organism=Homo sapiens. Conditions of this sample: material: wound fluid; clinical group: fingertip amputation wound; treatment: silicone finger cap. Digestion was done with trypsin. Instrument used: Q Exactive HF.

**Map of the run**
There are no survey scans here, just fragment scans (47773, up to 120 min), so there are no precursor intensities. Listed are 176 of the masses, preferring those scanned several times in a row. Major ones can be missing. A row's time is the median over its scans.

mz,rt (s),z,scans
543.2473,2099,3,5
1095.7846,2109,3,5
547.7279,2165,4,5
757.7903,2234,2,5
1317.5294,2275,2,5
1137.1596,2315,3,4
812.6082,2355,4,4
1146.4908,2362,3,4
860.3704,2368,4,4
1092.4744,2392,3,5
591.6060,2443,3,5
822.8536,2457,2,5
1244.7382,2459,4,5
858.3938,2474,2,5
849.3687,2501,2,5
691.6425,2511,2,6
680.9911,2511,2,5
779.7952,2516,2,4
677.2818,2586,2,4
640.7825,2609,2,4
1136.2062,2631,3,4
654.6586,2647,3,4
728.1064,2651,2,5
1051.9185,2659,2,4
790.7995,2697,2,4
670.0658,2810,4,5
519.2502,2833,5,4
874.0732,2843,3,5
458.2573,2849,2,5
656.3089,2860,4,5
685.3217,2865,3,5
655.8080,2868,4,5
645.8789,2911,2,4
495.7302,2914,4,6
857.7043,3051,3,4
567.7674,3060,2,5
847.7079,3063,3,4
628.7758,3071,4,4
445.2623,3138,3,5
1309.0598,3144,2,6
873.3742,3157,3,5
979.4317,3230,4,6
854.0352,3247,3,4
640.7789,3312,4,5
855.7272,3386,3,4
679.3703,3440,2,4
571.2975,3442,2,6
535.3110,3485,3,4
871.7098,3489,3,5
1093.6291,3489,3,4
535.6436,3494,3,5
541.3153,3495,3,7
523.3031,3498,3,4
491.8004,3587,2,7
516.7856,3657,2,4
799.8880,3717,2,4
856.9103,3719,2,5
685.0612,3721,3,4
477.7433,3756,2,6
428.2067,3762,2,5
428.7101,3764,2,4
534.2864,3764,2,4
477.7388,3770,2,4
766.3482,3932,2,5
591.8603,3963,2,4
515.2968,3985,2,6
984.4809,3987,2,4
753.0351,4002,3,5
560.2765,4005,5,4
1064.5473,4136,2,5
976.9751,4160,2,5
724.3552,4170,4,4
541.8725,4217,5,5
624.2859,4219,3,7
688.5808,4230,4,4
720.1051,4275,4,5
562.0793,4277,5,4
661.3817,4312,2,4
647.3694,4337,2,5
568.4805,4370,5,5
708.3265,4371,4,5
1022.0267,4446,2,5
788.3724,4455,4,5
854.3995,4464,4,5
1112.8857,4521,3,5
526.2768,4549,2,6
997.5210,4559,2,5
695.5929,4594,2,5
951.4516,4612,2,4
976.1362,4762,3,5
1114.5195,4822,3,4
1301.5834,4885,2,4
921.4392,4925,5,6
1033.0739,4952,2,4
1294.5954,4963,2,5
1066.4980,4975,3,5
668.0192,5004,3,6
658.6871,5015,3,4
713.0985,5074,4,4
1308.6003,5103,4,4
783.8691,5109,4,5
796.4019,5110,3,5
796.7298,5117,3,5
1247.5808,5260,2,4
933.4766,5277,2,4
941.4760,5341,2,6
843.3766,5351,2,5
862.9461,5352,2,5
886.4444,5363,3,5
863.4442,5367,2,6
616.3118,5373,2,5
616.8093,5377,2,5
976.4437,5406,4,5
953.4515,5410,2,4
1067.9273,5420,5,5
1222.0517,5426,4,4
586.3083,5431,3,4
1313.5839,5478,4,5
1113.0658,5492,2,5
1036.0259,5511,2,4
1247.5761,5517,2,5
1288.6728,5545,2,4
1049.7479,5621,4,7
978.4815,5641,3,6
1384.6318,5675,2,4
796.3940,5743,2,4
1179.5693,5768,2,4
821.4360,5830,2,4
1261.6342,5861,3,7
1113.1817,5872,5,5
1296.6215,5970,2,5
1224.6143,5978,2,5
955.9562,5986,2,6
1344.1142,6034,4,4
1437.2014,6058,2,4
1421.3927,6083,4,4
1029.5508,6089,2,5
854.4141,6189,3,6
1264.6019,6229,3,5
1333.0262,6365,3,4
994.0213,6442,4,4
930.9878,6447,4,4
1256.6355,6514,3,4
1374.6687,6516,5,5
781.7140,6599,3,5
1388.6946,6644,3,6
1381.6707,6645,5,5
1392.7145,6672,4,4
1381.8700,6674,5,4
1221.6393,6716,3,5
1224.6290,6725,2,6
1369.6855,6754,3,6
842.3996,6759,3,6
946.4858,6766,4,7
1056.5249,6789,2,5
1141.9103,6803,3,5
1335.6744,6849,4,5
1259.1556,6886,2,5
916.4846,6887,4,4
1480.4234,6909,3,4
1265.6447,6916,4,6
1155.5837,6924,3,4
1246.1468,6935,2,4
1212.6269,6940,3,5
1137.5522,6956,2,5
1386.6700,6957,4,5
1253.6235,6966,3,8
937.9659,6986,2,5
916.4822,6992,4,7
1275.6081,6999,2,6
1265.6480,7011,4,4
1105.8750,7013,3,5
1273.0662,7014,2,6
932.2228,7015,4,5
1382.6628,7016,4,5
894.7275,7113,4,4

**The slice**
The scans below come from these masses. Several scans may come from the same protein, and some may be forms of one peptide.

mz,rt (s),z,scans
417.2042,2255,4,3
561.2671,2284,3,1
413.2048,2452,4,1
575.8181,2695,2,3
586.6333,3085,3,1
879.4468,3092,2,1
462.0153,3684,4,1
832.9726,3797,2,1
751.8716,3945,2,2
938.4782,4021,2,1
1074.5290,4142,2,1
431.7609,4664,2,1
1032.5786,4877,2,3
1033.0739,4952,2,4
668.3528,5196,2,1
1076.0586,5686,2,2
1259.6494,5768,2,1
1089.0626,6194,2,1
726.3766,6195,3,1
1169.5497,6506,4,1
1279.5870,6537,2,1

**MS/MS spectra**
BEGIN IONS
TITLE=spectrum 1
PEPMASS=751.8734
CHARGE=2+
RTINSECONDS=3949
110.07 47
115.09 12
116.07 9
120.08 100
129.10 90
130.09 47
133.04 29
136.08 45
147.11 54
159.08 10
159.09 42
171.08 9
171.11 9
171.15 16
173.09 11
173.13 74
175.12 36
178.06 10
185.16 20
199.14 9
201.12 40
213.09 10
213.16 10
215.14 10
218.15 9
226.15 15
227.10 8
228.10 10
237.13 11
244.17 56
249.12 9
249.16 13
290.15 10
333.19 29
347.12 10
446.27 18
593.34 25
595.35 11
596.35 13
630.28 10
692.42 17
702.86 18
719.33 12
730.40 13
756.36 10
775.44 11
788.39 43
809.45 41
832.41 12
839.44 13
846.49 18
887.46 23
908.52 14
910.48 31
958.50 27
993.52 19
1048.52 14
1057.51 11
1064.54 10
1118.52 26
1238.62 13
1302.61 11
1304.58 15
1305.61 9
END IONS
Matches: {"VVWC(cam)AVGE(cam)QELR": "very weak", "VVWC(cam)AVGEQE(cam)LR": "very weak"}
The site of the modification is ambiguous.
Source protein: Lactotransferrin (LTF, P02788), if the peptide is right
Annotated peaks, assuming the first: y1 +R 175.12, y6 788.39, y7 +V 887.46, y8 +A 958.50, y9 +C(cam) 1118.52, b2 +VV 199.14, a2 171.15, imm. C(cam) 133.04, imm. W 159.09

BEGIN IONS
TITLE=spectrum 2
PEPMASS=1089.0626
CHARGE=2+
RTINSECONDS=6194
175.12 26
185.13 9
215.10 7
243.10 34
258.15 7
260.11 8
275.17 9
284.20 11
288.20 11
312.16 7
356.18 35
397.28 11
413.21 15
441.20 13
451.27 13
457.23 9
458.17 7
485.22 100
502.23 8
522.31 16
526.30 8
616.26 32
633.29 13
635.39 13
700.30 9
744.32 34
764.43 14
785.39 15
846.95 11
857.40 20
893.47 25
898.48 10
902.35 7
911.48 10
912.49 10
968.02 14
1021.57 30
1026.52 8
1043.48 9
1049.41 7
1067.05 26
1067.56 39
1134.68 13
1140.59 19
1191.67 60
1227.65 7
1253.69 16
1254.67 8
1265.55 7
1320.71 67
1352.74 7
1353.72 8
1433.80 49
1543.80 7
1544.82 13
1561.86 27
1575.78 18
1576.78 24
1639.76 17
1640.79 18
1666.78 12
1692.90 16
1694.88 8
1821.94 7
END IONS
Matches: {"(+26)-TDLEMQIEGLKEELAYLR": "strong"}
Source protein: Keratin, type I cytoskeletal 16 (KRT16, P08779) (or a close relative)
Annotated peaks: y1 +R 175.12, y2 +L 288.20, y3 +Y 451.27, y4 +A 522.31, y5 +L 635.39, y6 +E 764.43, y7 +E 893.47, y8 +K 1021.57, y10 +GL 1191.67, y11 +E 1320.71, y12 +I 1433.80, y13 +Q 1561.86, y14 +M 1692.90, y14++ 846.95, y15 +E 1821.94, y15++ 911.48, y16++ +L 968.02, b2 +(+26)-TD 243.10, b3 +L 356.18, b4 +E 485.22, b5 +M 616.26, b6 +Q 744.32, b7 +I 857.40, b9 +EG 1043.48, y13-NH3 1544.82, a2 215.10, a4 457.23, int LA 185.13, int KE 258.15, int MQ 260.11, int LEMQ 502.23

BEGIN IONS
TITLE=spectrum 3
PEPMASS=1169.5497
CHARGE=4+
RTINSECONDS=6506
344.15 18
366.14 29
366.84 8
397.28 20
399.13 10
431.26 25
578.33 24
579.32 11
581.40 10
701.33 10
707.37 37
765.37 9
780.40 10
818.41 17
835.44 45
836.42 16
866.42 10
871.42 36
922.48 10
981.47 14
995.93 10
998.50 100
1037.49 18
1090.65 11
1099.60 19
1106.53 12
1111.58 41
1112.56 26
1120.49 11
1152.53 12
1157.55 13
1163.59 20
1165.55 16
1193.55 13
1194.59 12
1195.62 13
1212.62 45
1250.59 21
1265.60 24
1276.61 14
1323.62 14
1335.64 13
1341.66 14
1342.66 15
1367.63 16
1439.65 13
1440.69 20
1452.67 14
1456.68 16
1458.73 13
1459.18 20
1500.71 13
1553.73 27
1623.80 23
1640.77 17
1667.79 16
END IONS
Matches: {"DLDPSLC(cam)THLIYAFAGMTNHQLSTTEWNDETLYQEFNGLK at M+2": "strong"}
Source protein: Chitotriosidase-1 (CHIT1, Q13231)
Annotated peaks: y4 431.26, y5 +F 578.33, y6 +E 707.37, y7 +Q 835.44, y8 +Y 998.50, y9 +L 1111.58, y10 +T 1212.62, y11 +E 1341.66, y12 +D 1456.68, b3 +DLD 344.15, b10 1152.53, b11 +I 1265.60, b21++ 1193.55, b26++ 1459.18, y7-NH3 818.41, y8-NH3 981.47, y10-NH3 1195.62, y12-NH3 1439.65, y13-NH3 1553.73, b24-NH3++ 1335.64, y11 isotope 1342.66

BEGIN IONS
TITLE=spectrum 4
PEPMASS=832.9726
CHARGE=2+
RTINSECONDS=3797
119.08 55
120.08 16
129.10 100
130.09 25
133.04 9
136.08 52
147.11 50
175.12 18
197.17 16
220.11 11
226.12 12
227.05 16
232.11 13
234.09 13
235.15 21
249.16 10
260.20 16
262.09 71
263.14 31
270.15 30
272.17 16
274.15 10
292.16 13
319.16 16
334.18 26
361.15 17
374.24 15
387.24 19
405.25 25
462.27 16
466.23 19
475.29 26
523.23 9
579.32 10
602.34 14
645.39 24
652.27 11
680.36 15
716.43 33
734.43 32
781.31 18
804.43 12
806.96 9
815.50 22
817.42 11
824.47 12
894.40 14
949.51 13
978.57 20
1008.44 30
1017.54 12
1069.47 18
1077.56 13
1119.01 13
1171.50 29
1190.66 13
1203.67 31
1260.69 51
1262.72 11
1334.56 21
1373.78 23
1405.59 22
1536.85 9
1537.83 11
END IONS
Matches: {"KYLGPQYVAGITNLK": "very strong"}
Source protein: Lactotransferrin (LTF, P02788)
Annotated peaks: y1 +K 147.11, y2 +L 260.20, y3 +N 374.24, y4 +T 475.29, y6 +GI 645.39, y7 +A 716.43, y8 +V 815.50, y9 +Y 978.57, y11 +PQ 1203.67, y11++ 602.34, y12 +G 1260.69, y13 +L 1373.78, y14 +Y 1536.85, b2 +KY 292.16, b3 +L 405.25, b4 +G 462.27, b8 949.51, b10 +AG 1077.56, b11 +I 1190.66, y1-H2O 129.10, y1-NH3 130.09, b2-H2O 274.15, b3-H2O 387.24, int YLG 334.18, imm. Y 136.08

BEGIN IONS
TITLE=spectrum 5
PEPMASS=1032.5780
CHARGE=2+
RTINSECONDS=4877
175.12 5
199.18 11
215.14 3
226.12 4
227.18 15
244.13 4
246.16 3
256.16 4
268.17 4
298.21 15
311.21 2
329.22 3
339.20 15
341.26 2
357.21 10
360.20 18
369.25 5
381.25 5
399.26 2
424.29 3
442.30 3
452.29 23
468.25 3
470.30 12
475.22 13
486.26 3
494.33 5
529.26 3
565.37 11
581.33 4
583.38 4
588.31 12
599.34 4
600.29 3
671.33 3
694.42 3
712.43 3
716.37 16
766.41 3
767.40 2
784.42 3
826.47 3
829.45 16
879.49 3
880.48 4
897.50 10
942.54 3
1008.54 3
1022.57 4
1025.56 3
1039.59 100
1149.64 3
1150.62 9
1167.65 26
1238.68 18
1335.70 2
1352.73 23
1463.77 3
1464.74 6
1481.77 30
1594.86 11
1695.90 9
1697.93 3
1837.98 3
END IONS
Matches: {"IIAATIENAQPILQIDNAR": "very strong"}
Source protein: Keratin, type I cytoskeletal 16 (KRT16, P08779) (or a close relative)
Annotated peaks: y1 +R 175.12, y2 +A 246.16, y3 +N 360.20, y4 +D 475.22, y5 +I 588.31, y6 +Q 716.37, y7 +L 829.45, y8 +I 942.54, y9 +P 1039.59, y10 +Q 1167.65, y11 +A 1238.68, y12 +N 1352.73, y13 +E 1481.77, y14 +I 1594.86, y15 +T 1695.90, y17 +AA 1837.98, b2 +II 227.18, b3 +A 298.21, b4 +A 369.25, b5 +T 470.30, b6 +I 583.38, b7 +E 712.43, b8 +N 826.47, b9 +A 897.50, b10 +Q 1025.56, y9-NH3 1022.57, y10-H2O 1149.64, y10-NH3 1150.62, y12-NH3 1335.70, y13-NH3 1464.74, b5-H2O 452.29, b6-H2O 565.37, b7-H2O 694.42, b9-H2O 879.49, b9-NH3 880.48, b10-NH3 1008.54, a2 199.18, a4 341.26, a5 442.30, int TI 215.14, int QP 226.12, int AAT 244.13, int IAA 256.16, int QPI 339.20, int IAAT 357.21

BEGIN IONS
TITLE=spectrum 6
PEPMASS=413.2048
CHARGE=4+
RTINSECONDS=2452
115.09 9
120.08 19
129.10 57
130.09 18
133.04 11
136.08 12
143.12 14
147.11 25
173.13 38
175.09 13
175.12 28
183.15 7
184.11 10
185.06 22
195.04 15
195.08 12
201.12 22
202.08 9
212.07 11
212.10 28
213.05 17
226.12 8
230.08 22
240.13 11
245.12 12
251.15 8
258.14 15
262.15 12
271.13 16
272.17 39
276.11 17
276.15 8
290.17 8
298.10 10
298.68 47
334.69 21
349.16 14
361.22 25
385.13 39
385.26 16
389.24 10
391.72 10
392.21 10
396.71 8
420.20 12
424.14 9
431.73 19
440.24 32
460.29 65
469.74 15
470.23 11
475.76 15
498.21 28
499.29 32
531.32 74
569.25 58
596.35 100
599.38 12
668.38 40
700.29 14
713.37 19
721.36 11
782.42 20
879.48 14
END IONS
Matches: {"SC(cam)HLAMAPNHAVVSR": "very strong"}
Source protein: Lactotransferrin (LTF, P02788)
Annotated peaks: y1 +R 175.12, y2 +S 262.15, y3 +V 361.22, y4 +V 460.29, y5 +A 531.32, y6 +H 668.38, y6++ 334.69, y7 +N 782.42, y7++ 391.72, y8 +P 879.48, y8++ 440.24, y9++ +A 475.76, b3 +SC(cam)H 385.13, b4 +L 498.21, b5 +A 569.25, b6 +M 700.29, y2-NH3 245.12, y8-NH3++ 431.73, int PNH 349.16, int APNH 420.20, imm. C(cam) 133.04

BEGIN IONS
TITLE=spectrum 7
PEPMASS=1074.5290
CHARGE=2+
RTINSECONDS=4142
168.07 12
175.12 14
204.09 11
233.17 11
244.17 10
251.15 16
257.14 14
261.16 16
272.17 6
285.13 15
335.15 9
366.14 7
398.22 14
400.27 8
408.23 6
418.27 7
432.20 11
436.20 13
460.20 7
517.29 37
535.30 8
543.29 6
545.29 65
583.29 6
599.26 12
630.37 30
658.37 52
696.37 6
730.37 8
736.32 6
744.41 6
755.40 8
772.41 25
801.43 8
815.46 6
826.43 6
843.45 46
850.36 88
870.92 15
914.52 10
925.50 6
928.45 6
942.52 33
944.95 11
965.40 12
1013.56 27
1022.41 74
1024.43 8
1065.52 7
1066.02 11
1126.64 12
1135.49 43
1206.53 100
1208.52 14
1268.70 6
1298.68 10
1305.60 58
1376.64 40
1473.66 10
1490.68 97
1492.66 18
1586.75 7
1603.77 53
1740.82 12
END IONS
Matches: {"IFFHLNAVALGDGGHYTC(cam)R": "very strong"}
Source protein: Alpha-1B-glycoprotein (A1BG, P04217)
Annotated peaks: y1 +R 175.12, y2 +C(cam) 335.15, y3 +T 436.20, y4 +Y 599.26, y5 +H 736.32, y7 +GG 850.36, y8 +D 965.40, y9 +G 1022.41, y10 +L 1135.49, y11 +A 1206.53, y12 +V 1305.60, y13 +A 1376.64, y14 +N 1490.68, y15 +L 1603.77, y16 +H 1740.82, y16++ 870.92, b2 +IF 261.16, b3 +F 408.23, b4 +H 545.29, b5 +L 658.37, b6 +N 772.41, b7 +A 843.45, b8 +V 942.52, b9 +A 1013.56, b10 +L 1126.64, y14-NH3 1473.66, y15-NH3 1586.75, b8-NH3 925.50, a2 233.17, a4 517.29, a5 630.37, a7 815.46, precursor-H2O++ 1065.52, precursor-NH3++ 1066.02, int HL 251.15, int FH-CO 257.14, int FH 285.13, int FHL 398.22, int FFH 432.20

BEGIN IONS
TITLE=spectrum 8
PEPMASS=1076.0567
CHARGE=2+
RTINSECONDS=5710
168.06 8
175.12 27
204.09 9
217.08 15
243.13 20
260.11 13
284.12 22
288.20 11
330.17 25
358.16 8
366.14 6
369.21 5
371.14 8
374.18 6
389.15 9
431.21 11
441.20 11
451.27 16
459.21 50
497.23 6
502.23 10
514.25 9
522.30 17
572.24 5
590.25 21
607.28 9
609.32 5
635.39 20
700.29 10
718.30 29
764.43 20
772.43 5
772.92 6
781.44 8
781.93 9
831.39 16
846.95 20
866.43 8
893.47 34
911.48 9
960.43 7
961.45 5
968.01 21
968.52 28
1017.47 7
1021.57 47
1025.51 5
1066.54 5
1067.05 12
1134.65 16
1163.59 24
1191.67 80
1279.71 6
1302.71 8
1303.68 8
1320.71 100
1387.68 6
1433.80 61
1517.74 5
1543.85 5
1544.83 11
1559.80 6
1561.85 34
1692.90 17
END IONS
Compared with scan 2, the neutral mass is about 26.01 Da lighter. Recurring here: that scan's y10, y11, y12, y13, y14, y14++, y15++ and y16++. Shifted by that mass: that scan's b2 to 217.08, b3 to 330.17, b4 to 459.21, b5 to 590.25, b6 to 718.30.
Matches: {"TDLEMQIEGLKEELAYLR": "very strong"}
Source protein: Keratin, type I cytoskeletal 16 (KRT16, P08779) (or a close relative)
Annotated peaks: y1 +R 175.12, y2 +L 288.20, y3 +Y 451.27, y4 +A 522.30, y5 +L 635.39, y6 +E 764.43, y7 +E 893.47, y8 +K 1021.57, y9 +L 1134.65, y10 +G 1191.67, y11 +E 1320.71, y12 +I 1433.80, y13 +Q 1561.85, y13++ 781.44, y14 +M 1692.90, y14++ 846.95, y15++ +E 911.48, y16++ +L 968.01, b2 +TD 217.08, b3 +L 330.17, b4 +E 459.21, b5 +M 590.25, b6 +Q 718.30, b7 +I 831.39, b8 +E 960.43, b12 1387.68, y11-H2O 1302.71, y11-NH3 1303.68, y13-H2O 1543.85, y13-NH3 1544.83, y13-H2O++ 772.43, y13-NH3++ 772.92, b4-H2O 441.20, b5-H2O 572.24, b6-H2O 700.29, a4 431.21, precursor-H2O++ 1067.05, int LE 243.13, int MQ 260.11, int DLE 358.16, int EMQ-H2O 371.14, int LEM 374.18, int EMQ 389.15, int LEMQ 502.23, y13++ isotope 781.93, y16++ isotope 968.52

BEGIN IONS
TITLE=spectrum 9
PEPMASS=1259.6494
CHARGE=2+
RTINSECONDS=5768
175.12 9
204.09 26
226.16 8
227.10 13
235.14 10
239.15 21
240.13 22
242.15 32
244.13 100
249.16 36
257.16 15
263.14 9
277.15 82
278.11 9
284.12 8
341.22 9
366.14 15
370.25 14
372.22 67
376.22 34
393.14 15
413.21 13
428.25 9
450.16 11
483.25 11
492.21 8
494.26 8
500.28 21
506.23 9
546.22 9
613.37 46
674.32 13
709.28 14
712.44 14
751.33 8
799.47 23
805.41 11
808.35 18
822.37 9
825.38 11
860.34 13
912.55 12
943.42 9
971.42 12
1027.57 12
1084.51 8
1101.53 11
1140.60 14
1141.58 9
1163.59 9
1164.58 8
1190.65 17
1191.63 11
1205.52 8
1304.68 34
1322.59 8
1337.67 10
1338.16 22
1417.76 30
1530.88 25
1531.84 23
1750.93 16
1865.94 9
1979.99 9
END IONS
Matches: {"LYVYNDGYLLNYDLSVLQKPQ": "very strong"}
Source protein: Olfactomedin-4 (OLFM4, Q6UX06)
Annotated peaks: y2 +PQ 244.13, y3 +K 372.22, y4 +Q 500.28, y5 +L 613.37, y6 +V 712.44, y7 +S 799.47, y8 +L 912.55, y9 +D 1027.57, y10 +Y 1190.65, y11 +N 1304.68, y12 +L 1417.76, y13 +L 1530.88, y15 +GY 1750.93, y16 +D 1865.94, y17 +N 1979.99, b2 +LY 277.15, b3 +V 376.22, b7 825.38, b9 +YL 1101.53, y2-NH3 227.10, y4-NH3 483.25, b6-NH3 751.33, b7-NH3 808.35, b8-NH3 971.42, b9-NH3 1084.51, a2 249.16, int KP 226.16, int YV-CO 235.14, int LQ 242.15, int QK 257.16, int YV 263.14, int YN 278.11, int LLN 341.22, int LQK 370.25, int YND 393.14, int SVLQ 428.25, int YNDG 450.16, int VYND 492.21, int LNYD 506.23

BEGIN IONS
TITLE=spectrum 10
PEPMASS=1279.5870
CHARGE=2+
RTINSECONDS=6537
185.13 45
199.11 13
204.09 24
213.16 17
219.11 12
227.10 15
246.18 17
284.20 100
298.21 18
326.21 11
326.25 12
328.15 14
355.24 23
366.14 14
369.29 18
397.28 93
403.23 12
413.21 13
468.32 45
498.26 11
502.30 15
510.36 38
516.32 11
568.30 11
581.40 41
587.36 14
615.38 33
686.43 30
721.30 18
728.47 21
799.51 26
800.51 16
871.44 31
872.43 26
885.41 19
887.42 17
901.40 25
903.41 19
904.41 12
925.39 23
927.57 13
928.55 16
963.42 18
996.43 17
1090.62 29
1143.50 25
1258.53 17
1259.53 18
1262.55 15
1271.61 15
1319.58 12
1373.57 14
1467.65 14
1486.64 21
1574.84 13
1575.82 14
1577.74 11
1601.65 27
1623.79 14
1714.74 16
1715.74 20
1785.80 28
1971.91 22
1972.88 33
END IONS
Matches: {"GLGGAMVWALDLDDFAGFSC(cam)NQGR at M+1": "strong"}
Source protein: Chitotriosidase-1 (CHIT1, Q13231)
Annotated peaks: y6 721.30, y8 +GF 925.39, y9 +A 996.43, y10 +F 1143.50, y11 +D 1258.53, y12 +D 1373.57, y13 +L 1486.64, y14 +D 1601.65, y15 +L 1714.74, y16 +A 1785.80, b7-H2O 568.30, y11 isotope 1259.53, y15 isotope 1715.74

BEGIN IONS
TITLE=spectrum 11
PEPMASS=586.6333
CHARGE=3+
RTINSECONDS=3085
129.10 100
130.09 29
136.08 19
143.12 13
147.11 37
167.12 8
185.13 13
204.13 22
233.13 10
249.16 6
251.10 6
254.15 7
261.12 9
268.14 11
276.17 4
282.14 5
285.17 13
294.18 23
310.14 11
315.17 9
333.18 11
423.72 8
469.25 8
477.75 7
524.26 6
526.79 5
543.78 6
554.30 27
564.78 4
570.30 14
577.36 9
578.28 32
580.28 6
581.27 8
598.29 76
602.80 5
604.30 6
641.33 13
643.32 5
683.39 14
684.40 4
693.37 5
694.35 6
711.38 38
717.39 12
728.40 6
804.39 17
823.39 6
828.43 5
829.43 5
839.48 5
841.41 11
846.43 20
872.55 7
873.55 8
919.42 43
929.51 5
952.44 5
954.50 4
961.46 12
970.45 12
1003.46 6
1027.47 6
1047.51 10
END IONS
Matches: {"QRPSEIKDYSPYFK": "very strong"}
Source protein: Keratin, type I cytoskeletal 16 (KRT16, P08779) (or a close relative)
Annotated peaks: y1 +K 147.11, y2 +F 294.18, y4 +PY 554.30, y5 +S 641.33, y6 +Y 804.39, y7 +D 919.42, y8 +K 1047.51, y8++ 524.26, b2 +QR 285.17, b4 +PS 469.25, b5 +E 598.29, b6 +I 711.38, b7 +K 839.48, b8 +D 954.50, b8++ 477.75, b10++ +YS 602.80, y1-H2O 129.10, y1-NH3 130.09, y2-H2O 276.17, b2-NH3 268.14, b5-H2O 580.28, b5-NH3 581.27, b6-H2O 693.37, b6-NH3 694.35, a5 570.30, int PY-CO 233.13, int YS 251.10, int PY 261.12, imm. Y 136.08

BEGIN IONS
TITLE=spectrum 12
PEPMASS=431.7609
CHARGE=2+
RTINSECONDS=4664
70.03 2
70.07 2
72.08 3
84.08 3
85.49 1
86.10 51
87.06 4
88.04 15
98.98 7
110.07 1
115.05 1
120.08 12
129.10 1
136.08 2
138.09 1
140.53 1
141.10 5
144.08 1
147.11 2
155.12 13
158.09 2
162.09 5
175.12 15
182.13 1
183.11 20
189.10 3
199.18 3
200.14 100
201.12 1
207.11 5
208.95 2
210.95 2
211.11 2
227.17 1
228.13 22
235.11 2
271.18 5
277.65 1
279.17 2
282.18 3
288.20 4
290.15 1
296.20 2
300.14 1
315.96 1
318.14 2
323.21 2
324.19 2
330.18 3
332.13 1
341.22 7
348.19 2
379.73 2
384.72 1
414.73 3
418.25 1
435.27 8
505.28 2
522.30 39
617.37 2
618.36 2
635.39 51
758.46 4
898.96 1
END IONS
Matches: {"NLLSFLR": "very strong"}
Source protein: NADPH oxidase 2 (CYBB, P04839) (or a close relative)
Annotated peaks: y1 +R 175.12, y2 +L 288.20, y3 +F 435.27, y4 +S 522.30, y5 +L 635.39, b2 +NL 228.13, b3 +L 341.22, y1-NH3 158.09, y2-NH3 271.18, y3-NH3 418.25, y4-NH3 505.28, y5-NH3 618.36, b2-NH3 211.11, b3-H2O 323.21, b3-NH3 324.19, a1 87.06, a2 200.14, int LS-H2O 183.11, int LL-CO 199.18, int LS 201.12, int SF-CO 207.11, int LL 227.17, int SF 235.11, int LSF-H2O 330.18, int LSF 348.19, imm. L/I 86.10, imm. F 120.08

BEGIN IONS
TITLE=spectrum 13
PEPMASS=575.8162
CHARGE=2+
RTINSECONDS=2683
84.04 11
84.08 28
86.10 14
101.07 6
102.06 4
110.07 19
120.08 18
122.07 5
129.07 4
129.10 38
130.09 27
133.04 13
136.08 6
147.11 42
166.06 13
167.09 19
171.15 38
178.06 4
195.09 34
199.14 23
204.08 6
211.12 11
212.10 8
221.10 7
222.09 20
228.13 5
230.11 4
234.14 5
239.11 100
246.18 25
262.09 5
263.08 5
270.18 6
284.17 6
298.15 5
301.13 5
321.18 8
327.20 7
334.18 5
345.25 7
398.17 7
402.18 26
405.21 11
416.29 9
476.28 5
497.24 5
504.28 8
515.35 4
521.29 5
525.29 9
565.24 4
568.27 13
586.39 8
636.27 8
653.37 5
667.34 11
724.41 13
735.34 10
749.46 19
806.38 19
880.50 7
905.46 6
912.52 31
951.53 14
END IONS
Matches: {"THYYAVAVVK": "very strong"}
Source protein: Lactotransferrin (LTF, P02788)
Annotated peaks: y1 +K 147.11, y2 +V 246.18, y3 +V 345.25, y4 +A 416.29, y5 +V 515.35, y6 +A 586.39, y7 +Y 749.46, y8 +Y 912.52, y9++ +H 525.29, b2 +TH 239.11, b3 +Y 402.18, b4 +Y 565.24, b5 +A 636.27, b6 +V 735.34, b7 +A 806.38, b8 +V 905.46, y1-H2O 129.10, y1-NH3 130.09, b2-H2O 221.10, a2 211.12, int VV-CO 171.15, int VV 199.14, int VAV 270.18, int HY 301.13, int YAV 334.18, int YYA 398.17, int YAVA 405.21, int YYAV 497.24, imm. K-NH3 84.08, imm. H 110.07, imm. Y 136.08

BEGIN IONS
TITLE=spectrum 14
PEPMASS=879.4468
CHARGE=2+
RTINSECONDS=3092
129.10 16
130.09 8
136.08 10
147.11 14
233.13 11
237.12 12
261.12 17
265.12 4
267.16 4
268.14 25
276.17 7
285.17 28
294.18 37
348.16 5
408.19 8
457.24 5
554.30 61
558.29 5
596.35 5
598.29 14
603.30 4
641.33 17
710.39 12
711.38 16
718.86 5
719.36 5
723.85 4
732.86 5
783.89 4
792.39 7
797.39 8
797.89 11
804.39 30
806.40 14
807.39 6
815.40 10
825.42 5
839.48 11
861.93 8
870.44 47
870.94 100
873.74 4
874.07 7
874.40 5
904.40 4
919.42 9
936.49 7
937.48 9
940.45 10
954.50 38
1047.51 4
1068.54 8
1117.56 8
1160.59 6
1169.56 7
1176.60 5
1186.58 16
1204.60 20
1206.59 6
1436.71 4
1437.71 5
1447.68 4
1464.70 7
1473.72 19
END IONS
Same neutral mass as scan 11, at another charge and at about the same time. Shared peaks include that scan's b8, y1, y2, y4, y5, y6, y7 and y8.
Matches: {"QRPSEIKDYSPYFK": "very strong"}
Source protein: Keratin, type I cytoskeletal 16 (KRT16, P08779) (or a close relative)
Annotated peaks: y1 +K 147.11, y2 +F 294.18, y3 +Y 457.24, y4 +P 554.30, y5 +S 641.33, y6 +Y 804.39, y7 +D 919.42, y8 +K 1047.51, y9 +I 1160.59, y12 +PSE 1473.72, b2 +QR 285.17, b5 +PSE 598.29, b6 +I 711.38, b7 +K 839.48, b8 +D 954.50, b9 +Y 1117.56, b10 +S 1204.60, b12 +PY 1464.70, b12++ 732.86, b13++ +F 806.40, y1-H2O 129.10, y1-NH3 130.09, y2-H2O 276.17, b2-H2O 267.16, b2-NH3 268.14, b8-H2O 936.49, b10-H2O 1186.58, b12-NH3 1447.68, b12-H2O++ 723.85, b13-H2O++ 797.39, a10 1176.60, a12 1436.71, precursor-H2O++ 870.44, precursor-NH3++ 870.94, int PY-CO 233.13, int PY 261.12, int YSP 348.16, int PYF 408.19, imm. Y 136.08, b13-H2O++ isotope 797.89, a12 isotope 1437.71

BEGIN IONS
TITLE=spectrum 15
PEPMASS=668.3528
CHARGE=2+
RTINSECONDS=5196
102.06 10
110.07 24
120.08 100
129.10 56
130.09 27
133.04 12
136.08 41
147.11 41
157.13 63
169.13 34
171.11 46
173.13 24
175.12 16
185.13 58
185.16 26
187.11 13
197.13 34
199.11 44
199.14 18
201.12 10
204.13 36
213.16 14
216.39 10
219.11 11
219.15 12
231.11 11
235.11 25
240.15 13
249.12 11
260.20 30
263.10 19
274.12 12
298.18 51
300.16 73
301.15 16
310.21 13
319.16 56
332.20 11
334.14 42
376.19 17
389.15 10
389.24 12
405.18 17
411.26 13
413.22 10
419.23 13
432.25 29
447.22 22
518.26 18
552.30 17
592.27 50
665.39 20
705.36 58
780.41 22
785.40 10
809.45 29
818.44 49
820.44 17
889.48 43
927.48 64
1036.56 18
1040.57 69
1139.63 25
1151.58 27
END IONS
Matches: {"LADFALLC(cam)LDGK": "very strong"}
Source protein: Lactotransferrin (LTF, P02788)
Annotated peaks: y1 +K 147.11, y2 +G 204.13, y3 +D 319.16, y4 +L 432.25, y5 +C(cam) 592.27, y6 +L 705.36, y7 +L 818.44, y8 +A 889.48, y10 +DF 1151.58, b2 +LA 185.13, b3 +D 300.16, b4 +F 447.22, b5 +A 518.26, y1-H2O 129.10, y1-NH3 130.09, y2-NH3 187.11, a2 157.13, a4 419.23, int FA 219.11, int DF-CO 235.11, int DF 263.10, int LC(cam) 274.12, int FAL 332.20, int ADF 334.14, int C(cam)LD 389.15, int ADFA 405.18, imm. F 120.08, imm. C(cam) 133.04

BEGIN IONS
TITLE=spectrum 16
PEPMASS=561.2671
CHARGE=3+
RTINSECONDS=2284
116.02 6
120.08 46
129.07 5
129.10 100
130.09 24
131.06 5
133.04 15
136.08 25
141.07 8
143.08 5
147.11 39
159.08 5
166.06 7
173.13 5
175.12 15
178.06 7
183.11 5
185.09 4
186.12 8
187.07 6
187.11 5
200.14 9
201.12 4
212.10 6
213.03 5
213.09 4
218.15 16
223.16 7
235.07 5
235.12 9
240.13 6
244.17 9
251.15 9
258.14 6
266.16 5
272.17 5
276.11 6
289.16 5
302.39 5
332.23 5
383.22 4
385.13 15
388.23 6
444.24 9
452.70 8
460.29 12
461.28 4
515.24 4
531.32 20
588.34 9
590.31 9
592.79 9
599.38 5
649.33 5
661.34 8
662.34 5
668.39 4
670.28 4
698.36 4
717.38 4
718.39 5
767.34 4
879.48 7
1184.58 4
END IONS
Matches: {"SC(cam)HLAM(diox)APNHAVVSR": "weak"}
Source protein: Lactotransferrin (LTF, P02788), if the peptide is right
Annotated peaks: y1 +R 175.12, y4 +VVS 460.29, y5 +A 531.32, y6 +H 668.39, y8 +PN 879.48, y11 +AM(diox)A 1184.58, y11++ 592.79, y12++ +L 649.33, b3 +SC(cam)H 385.13, imm. C(cam) 133.04

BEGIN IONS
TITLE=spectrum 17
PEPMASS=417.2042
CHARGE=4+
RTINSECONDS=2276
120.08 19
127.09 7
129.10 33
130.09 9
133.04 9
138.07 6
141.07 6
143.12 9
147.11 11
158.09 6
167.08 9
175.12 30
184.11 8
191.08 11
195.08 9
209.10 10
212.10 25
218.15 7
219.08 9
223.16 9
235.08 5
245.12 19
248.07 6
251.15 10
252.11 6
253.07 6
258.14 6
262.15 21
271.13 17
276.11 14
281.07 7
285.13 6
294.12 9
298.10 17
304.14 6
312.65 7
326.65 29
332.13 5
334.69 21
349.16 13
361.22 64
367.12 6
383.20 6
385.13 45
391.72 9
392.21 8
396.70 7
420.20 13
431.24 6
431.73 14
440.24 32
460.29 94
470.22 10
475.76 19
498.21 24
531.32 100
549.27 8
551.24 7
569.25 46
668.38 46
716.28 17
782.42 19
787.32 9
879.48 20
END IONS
Against scan 6, this peptide measures about 16.00 Da heavier. Shared peaks include that scan's y5, y6, y6++, y7, y7++, y8, y8++ and y9++. Shifted by that mass: scan 6's b6 to 716.28.
Matches: {"SC(cam)HLAM(ox)APNHAVVSR": "very strong"}
Source protein: Lactotransferrin (LTF, P02788)
Annotated peaks: y1 +R 175.12, y2 +S 262.15, y3 +V 361.22, y4 +V 460.29, y5 +A 531.32, y6 +H 668.38, y6++ 334.69, y7 +N 782.42, y7++ 391.72, y8 +P 879.48, y8++ 440.24, y9++ +A 475.76, y10++ +M(ox) 549.27, b2 +SC(cam) 248.07, b3 +H 385.13, b4 +L 498.21, b5 +A 569.25, b5++ 285.13, b6 +M(ox) 716.28, b7 +A 787.32, y1-NH3 158.09, y2-NH3 245.12, y7-NH3++ 383.20, y8-H2O++ 431.24, y8-NH3++ 431.73, b3-H2O 367.12, b5-H2O 551.24, a4 470.22, int PN-CO 184.11, int AM(ox)-CO 191.08, int HA 209.10, int PN 212.10, int AM(ox) 219.08, int HL-CO 223.16, int HL 251.15, int NH 252.11, int C(cam)H 298.10, int PNH 349.16, int APNH 420.20, imm. C(cam) 133.04

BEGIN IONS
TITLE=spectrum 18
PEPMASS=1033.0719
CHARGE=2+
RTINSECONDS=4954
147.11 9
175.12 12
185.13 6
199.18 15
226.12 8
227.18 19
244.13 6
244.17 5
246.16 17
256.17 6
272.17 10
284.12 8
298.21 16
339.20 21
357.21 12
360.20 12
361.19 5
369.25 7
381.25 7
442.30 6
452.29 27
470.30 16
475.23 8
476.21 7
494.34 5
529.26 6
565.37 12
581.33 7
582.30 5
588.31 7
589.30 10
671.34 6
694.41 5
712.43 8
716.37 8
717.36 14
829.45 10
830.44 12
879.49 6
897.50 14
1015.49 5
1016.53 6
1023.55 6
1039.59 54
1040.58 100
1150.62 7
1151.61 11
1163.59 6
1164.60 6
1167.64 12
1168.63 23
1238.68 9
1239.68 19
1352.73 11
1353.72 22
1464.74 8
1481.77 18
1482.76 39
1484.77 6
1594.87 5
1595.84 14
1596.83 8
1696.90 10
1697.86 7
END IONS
Matches: {"IIAATIENAQPILQIDN(deam)AR": "weak", "IIAATIENAQPILQ(deam)IDNAR": "weak"}
The site of the modification is ambiguous.
Source protein: Keratin, type I cytoskeletal 16 (KRT16, P08779) (or a close relative)
Annotated peaks, assuming the first: y1 +R 175.12, y2 +A 246.16, y3 +N(deam) 361.19, y4 +D 476.21, y5 +I 589.30, y6 +Q 717.36, y7 +L 830.44, y9 +PI 1040.58, y10 +Q 1168.63, y11 +A 1239.68, y12 +N 1353.72, y13 +E 1482.76, y14 +I 1595.84, y15 +T 1696.90, b2 +II 227.18, b3 +A 298.21, b4 +A 369.25, b5 +T 470.30, b7 +IE 712.43, b9 +NA 897.50, y9-NH3 1023.55, y10-H2O 1150.62, y10-NH3 1151.61, y13-H2O 1464.74, b5-H2O 452.29, b6-H2O 565.37, b7-H2O 694.41, b9-H2O 879.49, a2 199.18, a5 442.30, int IA 185.13, int QP 226.12, int AAT 244.13, int IAA 256.17, int QPI 339.20, int IAAT 357.21

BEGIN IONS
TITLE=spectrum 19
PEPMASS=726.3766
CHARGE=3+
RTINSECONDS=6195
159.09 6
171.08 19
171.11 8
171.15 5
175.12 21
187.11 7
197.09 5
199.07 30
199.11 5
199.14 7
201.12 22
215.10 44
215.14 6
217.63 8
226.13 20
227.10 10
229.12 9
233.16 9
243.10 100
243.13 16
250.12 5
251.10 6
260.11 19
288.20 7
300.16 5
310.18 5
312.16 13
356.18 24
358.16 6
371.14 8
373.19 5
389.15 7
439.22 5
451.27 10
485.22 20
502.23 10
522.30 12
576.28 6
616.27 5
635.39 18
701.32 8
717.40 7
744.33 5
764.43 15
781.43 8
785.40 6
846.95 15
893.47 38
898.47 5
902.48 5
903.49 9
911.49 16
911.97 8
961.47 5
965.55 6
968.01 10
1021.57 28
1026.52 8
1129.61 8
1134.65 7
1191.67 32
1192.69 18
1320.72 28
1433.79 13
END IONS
Same neutral mass as scan 2, in a different charge state and at about the same time. Recurring here: scan 2's y7, y8, y10, y11, y12, y14++, y15++ and y16++.
Matches: {"(+26)-TDLEMQIEGLKEELAYLR": "strong"}
Source protein: Keratin, type I cytoskeletal 16 (KRT16, P08779) (or a close relative)
Annotated peaks: y1 +R 175.12, y2 +L 288.20, y3 +Y 451.27, y3++ 226.13, y4 +A 522.30, y5 +L 635.39, y6 +E 764.43, y7 +E 893.47, y8 +K 1021.57, y9 +L 1134.65, y10 +G 1191.67, y11 +E 1320.72, y12 +I 1433.79, y12++ 717.40, y13++ +Q 781.43, y14++ +M 846.95, y15++ +E 911.49, y16++ +L 968.01, b2 +(+26)-TD 243.10, b3 +L 356.18, b4 +E 485.22, b5 +M 616.27, b6 +Q 744.33, y15-H2O++ 902.48, a2 215.10, int GL 171.11, int DL-CO 201.12, int LE-CO 215.14, int DL 229.12, int LE 243.13, int MQ 260.11, int IEG 300.16, int DLE 358.16, int EMQ-H2O 371.14, int MQI 373.19, int EMQ 389.15, int LEMQ 502.23

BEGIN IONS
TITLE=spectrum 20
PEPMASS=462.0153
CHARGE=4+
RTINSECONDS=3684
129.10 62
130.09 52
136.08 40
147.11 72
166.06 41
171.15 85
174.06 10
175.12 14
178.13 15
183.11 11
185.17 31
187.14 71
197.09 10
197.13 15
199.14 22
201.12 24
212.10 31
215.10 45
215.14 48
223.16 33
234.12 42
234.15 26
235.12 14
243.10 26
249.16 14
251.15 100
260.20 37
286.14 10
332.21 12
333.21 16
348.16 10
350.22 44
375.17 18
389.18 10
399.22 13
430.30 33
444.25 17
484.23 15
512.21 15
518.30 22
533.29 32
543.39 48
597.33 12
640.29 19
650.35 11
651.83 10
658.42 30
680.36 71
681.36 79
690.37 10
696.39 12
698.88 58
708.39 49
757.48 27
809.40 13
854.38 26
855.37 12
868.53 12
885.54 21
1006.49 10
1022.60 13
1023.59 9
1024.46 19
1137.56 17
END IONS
Matches: {"VVLHPNYHQVDIGLIK": "very strong"}
Source protein: Haptoglobin-related protein (HPR, P00739)
Annotated peaks: y1 +K 147.11, y2 +I 260.20, y3++ +L 187.14, y4 +G 430.30, y5 +I 543.39, y6 +D 658.42, y7 +V 757.48, y8 +Q 885.54, y9 +H 1022.60, y11++ +NY 650.35, y12++ +P 698.88, b2 +VV 199.14, b11++ 651.83, y1-H2O 129.10, y1-NH3 130.09, y12-NH3++ 690.37, a2 171.15, int DIG 286.14, int VLH 350.22, int PNY 375.17, int DIGL 399.22, int PNYHQ 640.29, imm. Y 136.08

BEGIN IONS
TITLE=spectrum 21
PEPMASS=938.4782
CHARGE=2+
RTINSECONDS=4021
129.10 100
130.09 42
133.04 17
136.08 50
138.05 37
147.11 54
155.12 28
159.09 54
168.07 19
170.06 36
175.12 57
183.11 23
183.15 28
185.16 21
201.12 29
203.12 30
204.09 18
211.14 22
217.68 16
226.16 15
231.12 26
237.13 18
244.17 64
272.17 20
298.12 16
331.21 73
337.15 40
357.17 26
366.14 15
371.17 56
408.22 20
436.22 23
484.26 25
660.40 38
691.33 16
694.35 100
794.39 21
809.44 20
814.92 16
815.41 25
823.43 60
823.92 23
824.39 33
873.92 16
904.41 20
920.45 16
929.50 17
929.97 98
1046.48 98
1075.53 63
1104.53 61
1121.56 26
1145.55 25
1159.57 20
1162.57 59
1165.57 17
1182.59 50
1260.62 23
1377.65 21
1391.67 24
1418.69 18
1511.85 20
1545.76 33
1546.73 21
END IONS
Matches: no confident match

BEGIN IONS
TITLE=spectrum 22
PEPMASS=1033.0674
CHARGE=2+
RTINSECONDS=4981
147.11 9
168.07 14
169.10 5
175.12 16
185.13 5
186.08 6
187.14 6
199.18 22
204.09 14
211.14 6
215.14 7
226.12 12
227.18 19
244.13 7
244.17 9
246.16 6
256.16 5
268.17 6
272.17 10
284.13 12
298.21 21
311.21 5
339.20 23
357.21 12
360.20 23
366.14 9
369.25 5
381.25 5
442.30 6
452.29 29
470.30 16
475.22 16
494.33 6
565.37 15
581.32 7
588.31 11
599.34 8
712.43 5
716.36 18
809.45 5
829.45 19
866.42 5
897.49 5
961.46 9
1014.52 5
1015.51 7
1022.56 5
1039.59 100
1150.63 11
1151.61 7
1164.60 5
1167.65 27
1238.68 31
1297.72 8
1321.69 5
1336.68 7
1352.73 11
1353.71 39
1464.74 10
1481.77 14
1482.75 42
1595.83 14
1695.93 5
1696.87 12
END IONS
Relative to scan 5, this peptide measures about 0.98 Da heavier. Shared peaks include that scan's y3, y4, y5, y6, y7, y9, y10 and y11. Moved by the same mass: scan 5's y12 to 1353.71, y13 to 1482.75, y14 to 1595.83, y15 to 1696.87.
Matches: {"IIAATIEN(deam)AQPILQIDNAR": "very strong"}
Source protein: Keratin, type I cytoskeletal 16 (KRT16, P08779) (or a close relative)
Annotated peaks: y1 +R 175.12, y2 +A 246.16, y3 +N 360.20, y4 +D 475.22, y5 +I 588.31, y6 +Q 716.36, y7 +L 829.45, y9 +PI 1039.59, y10 +Q 1167.65, y11 +A 1238.68, y12 +N(deam) 1353.71, y13 +E 1482.75, y14 +I 1595.83, y15 +T 1696.87, b2 +II 227.18, b3 +A 298.21, b4 +A 369.25, b5 +T 470.30, b7 +IE 712.43, y9-NH3 1022.56, y10-NH3 1150.63, y12-NH3 1336.68, y13-H2O 1464.74, b5-H2O 452.29, b6-H2O 565.37, b8-H2O 809.45, a2 199.18, a5 442.30, int IA 185.13, int TI-CO 187.14, int PI 211.14, int TI 215.14, int QP 226.12, int AAT 244.13, int IAA 256.16, int QPI 339.20, int IAAT 357.21

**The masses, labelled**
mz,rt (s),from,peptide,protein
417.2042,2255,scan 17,SC(cam)HLAM(ox)APNHAVVSR,LTF
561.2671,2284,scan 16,SC(cam)HLAM(diox)APNHAVVSR (only a guess),"LTF, if the peptide is right"
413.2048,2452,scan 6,SC(cam)HLAMAPNHAVVSR,LTF
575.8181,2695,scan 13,THYYAVAVVK,LTF
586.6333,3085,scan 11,QRPSEIKDYSPYFK,KRT16 (or a close relative)
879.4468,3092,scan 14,QRPSEIKDYSPYFK,KRT16 (or a close relative)
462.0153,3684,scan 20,VVLHPNYHQVDIGLIK,HPR
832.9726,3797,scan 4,KYLGPQYVAGITNLK,LTF
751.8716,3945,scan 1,VVWC(cam)AVGE(cam)QELR (only a guess),"LTF, if the peptide is right"
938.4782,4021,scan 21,unassigned,-
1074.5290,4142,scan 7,IFFHLNAVALGDGGHYTC(cam)R,A1BG
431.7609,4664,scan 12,NLLSFLR,CYBB (or a close relative)
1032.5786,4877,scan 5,IIAATIENAQPILQIDNAR,KRT16 (or a close relative)
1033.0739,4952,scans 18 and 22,IIAATIEN(deam)AQPILQIDNAR,KRT16 (or a close relative)
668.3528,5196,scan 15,LADFALLC(cam)LDGK,LTF
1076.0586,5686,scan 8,TDLEMQIEGLKEELAYLR,KRT16 (or a close relative)
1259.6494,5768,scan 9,LYVYNDGYLLNYDLSVLQKPQ,OLFM4
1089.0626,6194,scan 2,(+26)-TDLEMQIEGLKEELAYLR,KRT16 (or a close relative)
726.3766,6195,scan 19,(+26)-TDLEMQIEGLKEELAYLR,KRT16 (or a close relative)
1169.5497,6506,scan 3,DLDPSLC(cam)THLIYAFAGMTNHQLSTTEWNDETLYQEFNGLK at M+2,CHIT1
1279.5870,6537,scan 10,GLGGAMVWALDLDDFAGFSC(cam)NQGR at M+1,CHIT1

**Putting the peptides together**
- Scans 2, 5, 8, 11, 14, 18, 19 and 22: 3 peptides of Keratin, type I cytoskeletal 16 (KRT16, P08779). These scans cover residues 156-169, 178-196 and 235-252 of its 473 residues.
- Scans 3 and 10: 2 peptides of Chitotriosidase-1 (CHIT1, Q13231). These scans cover residues 45-84 and 351-374 of its 466 residues.
- Scans 4, 6, 13, 15 and 17: 4 peptides of Lactotransferrin (LTF, P02788). These scans cover residues 109-118, 587-598, 607-621 and 680-694 of its 710 residues. Scans 1 and 16 may belong here too.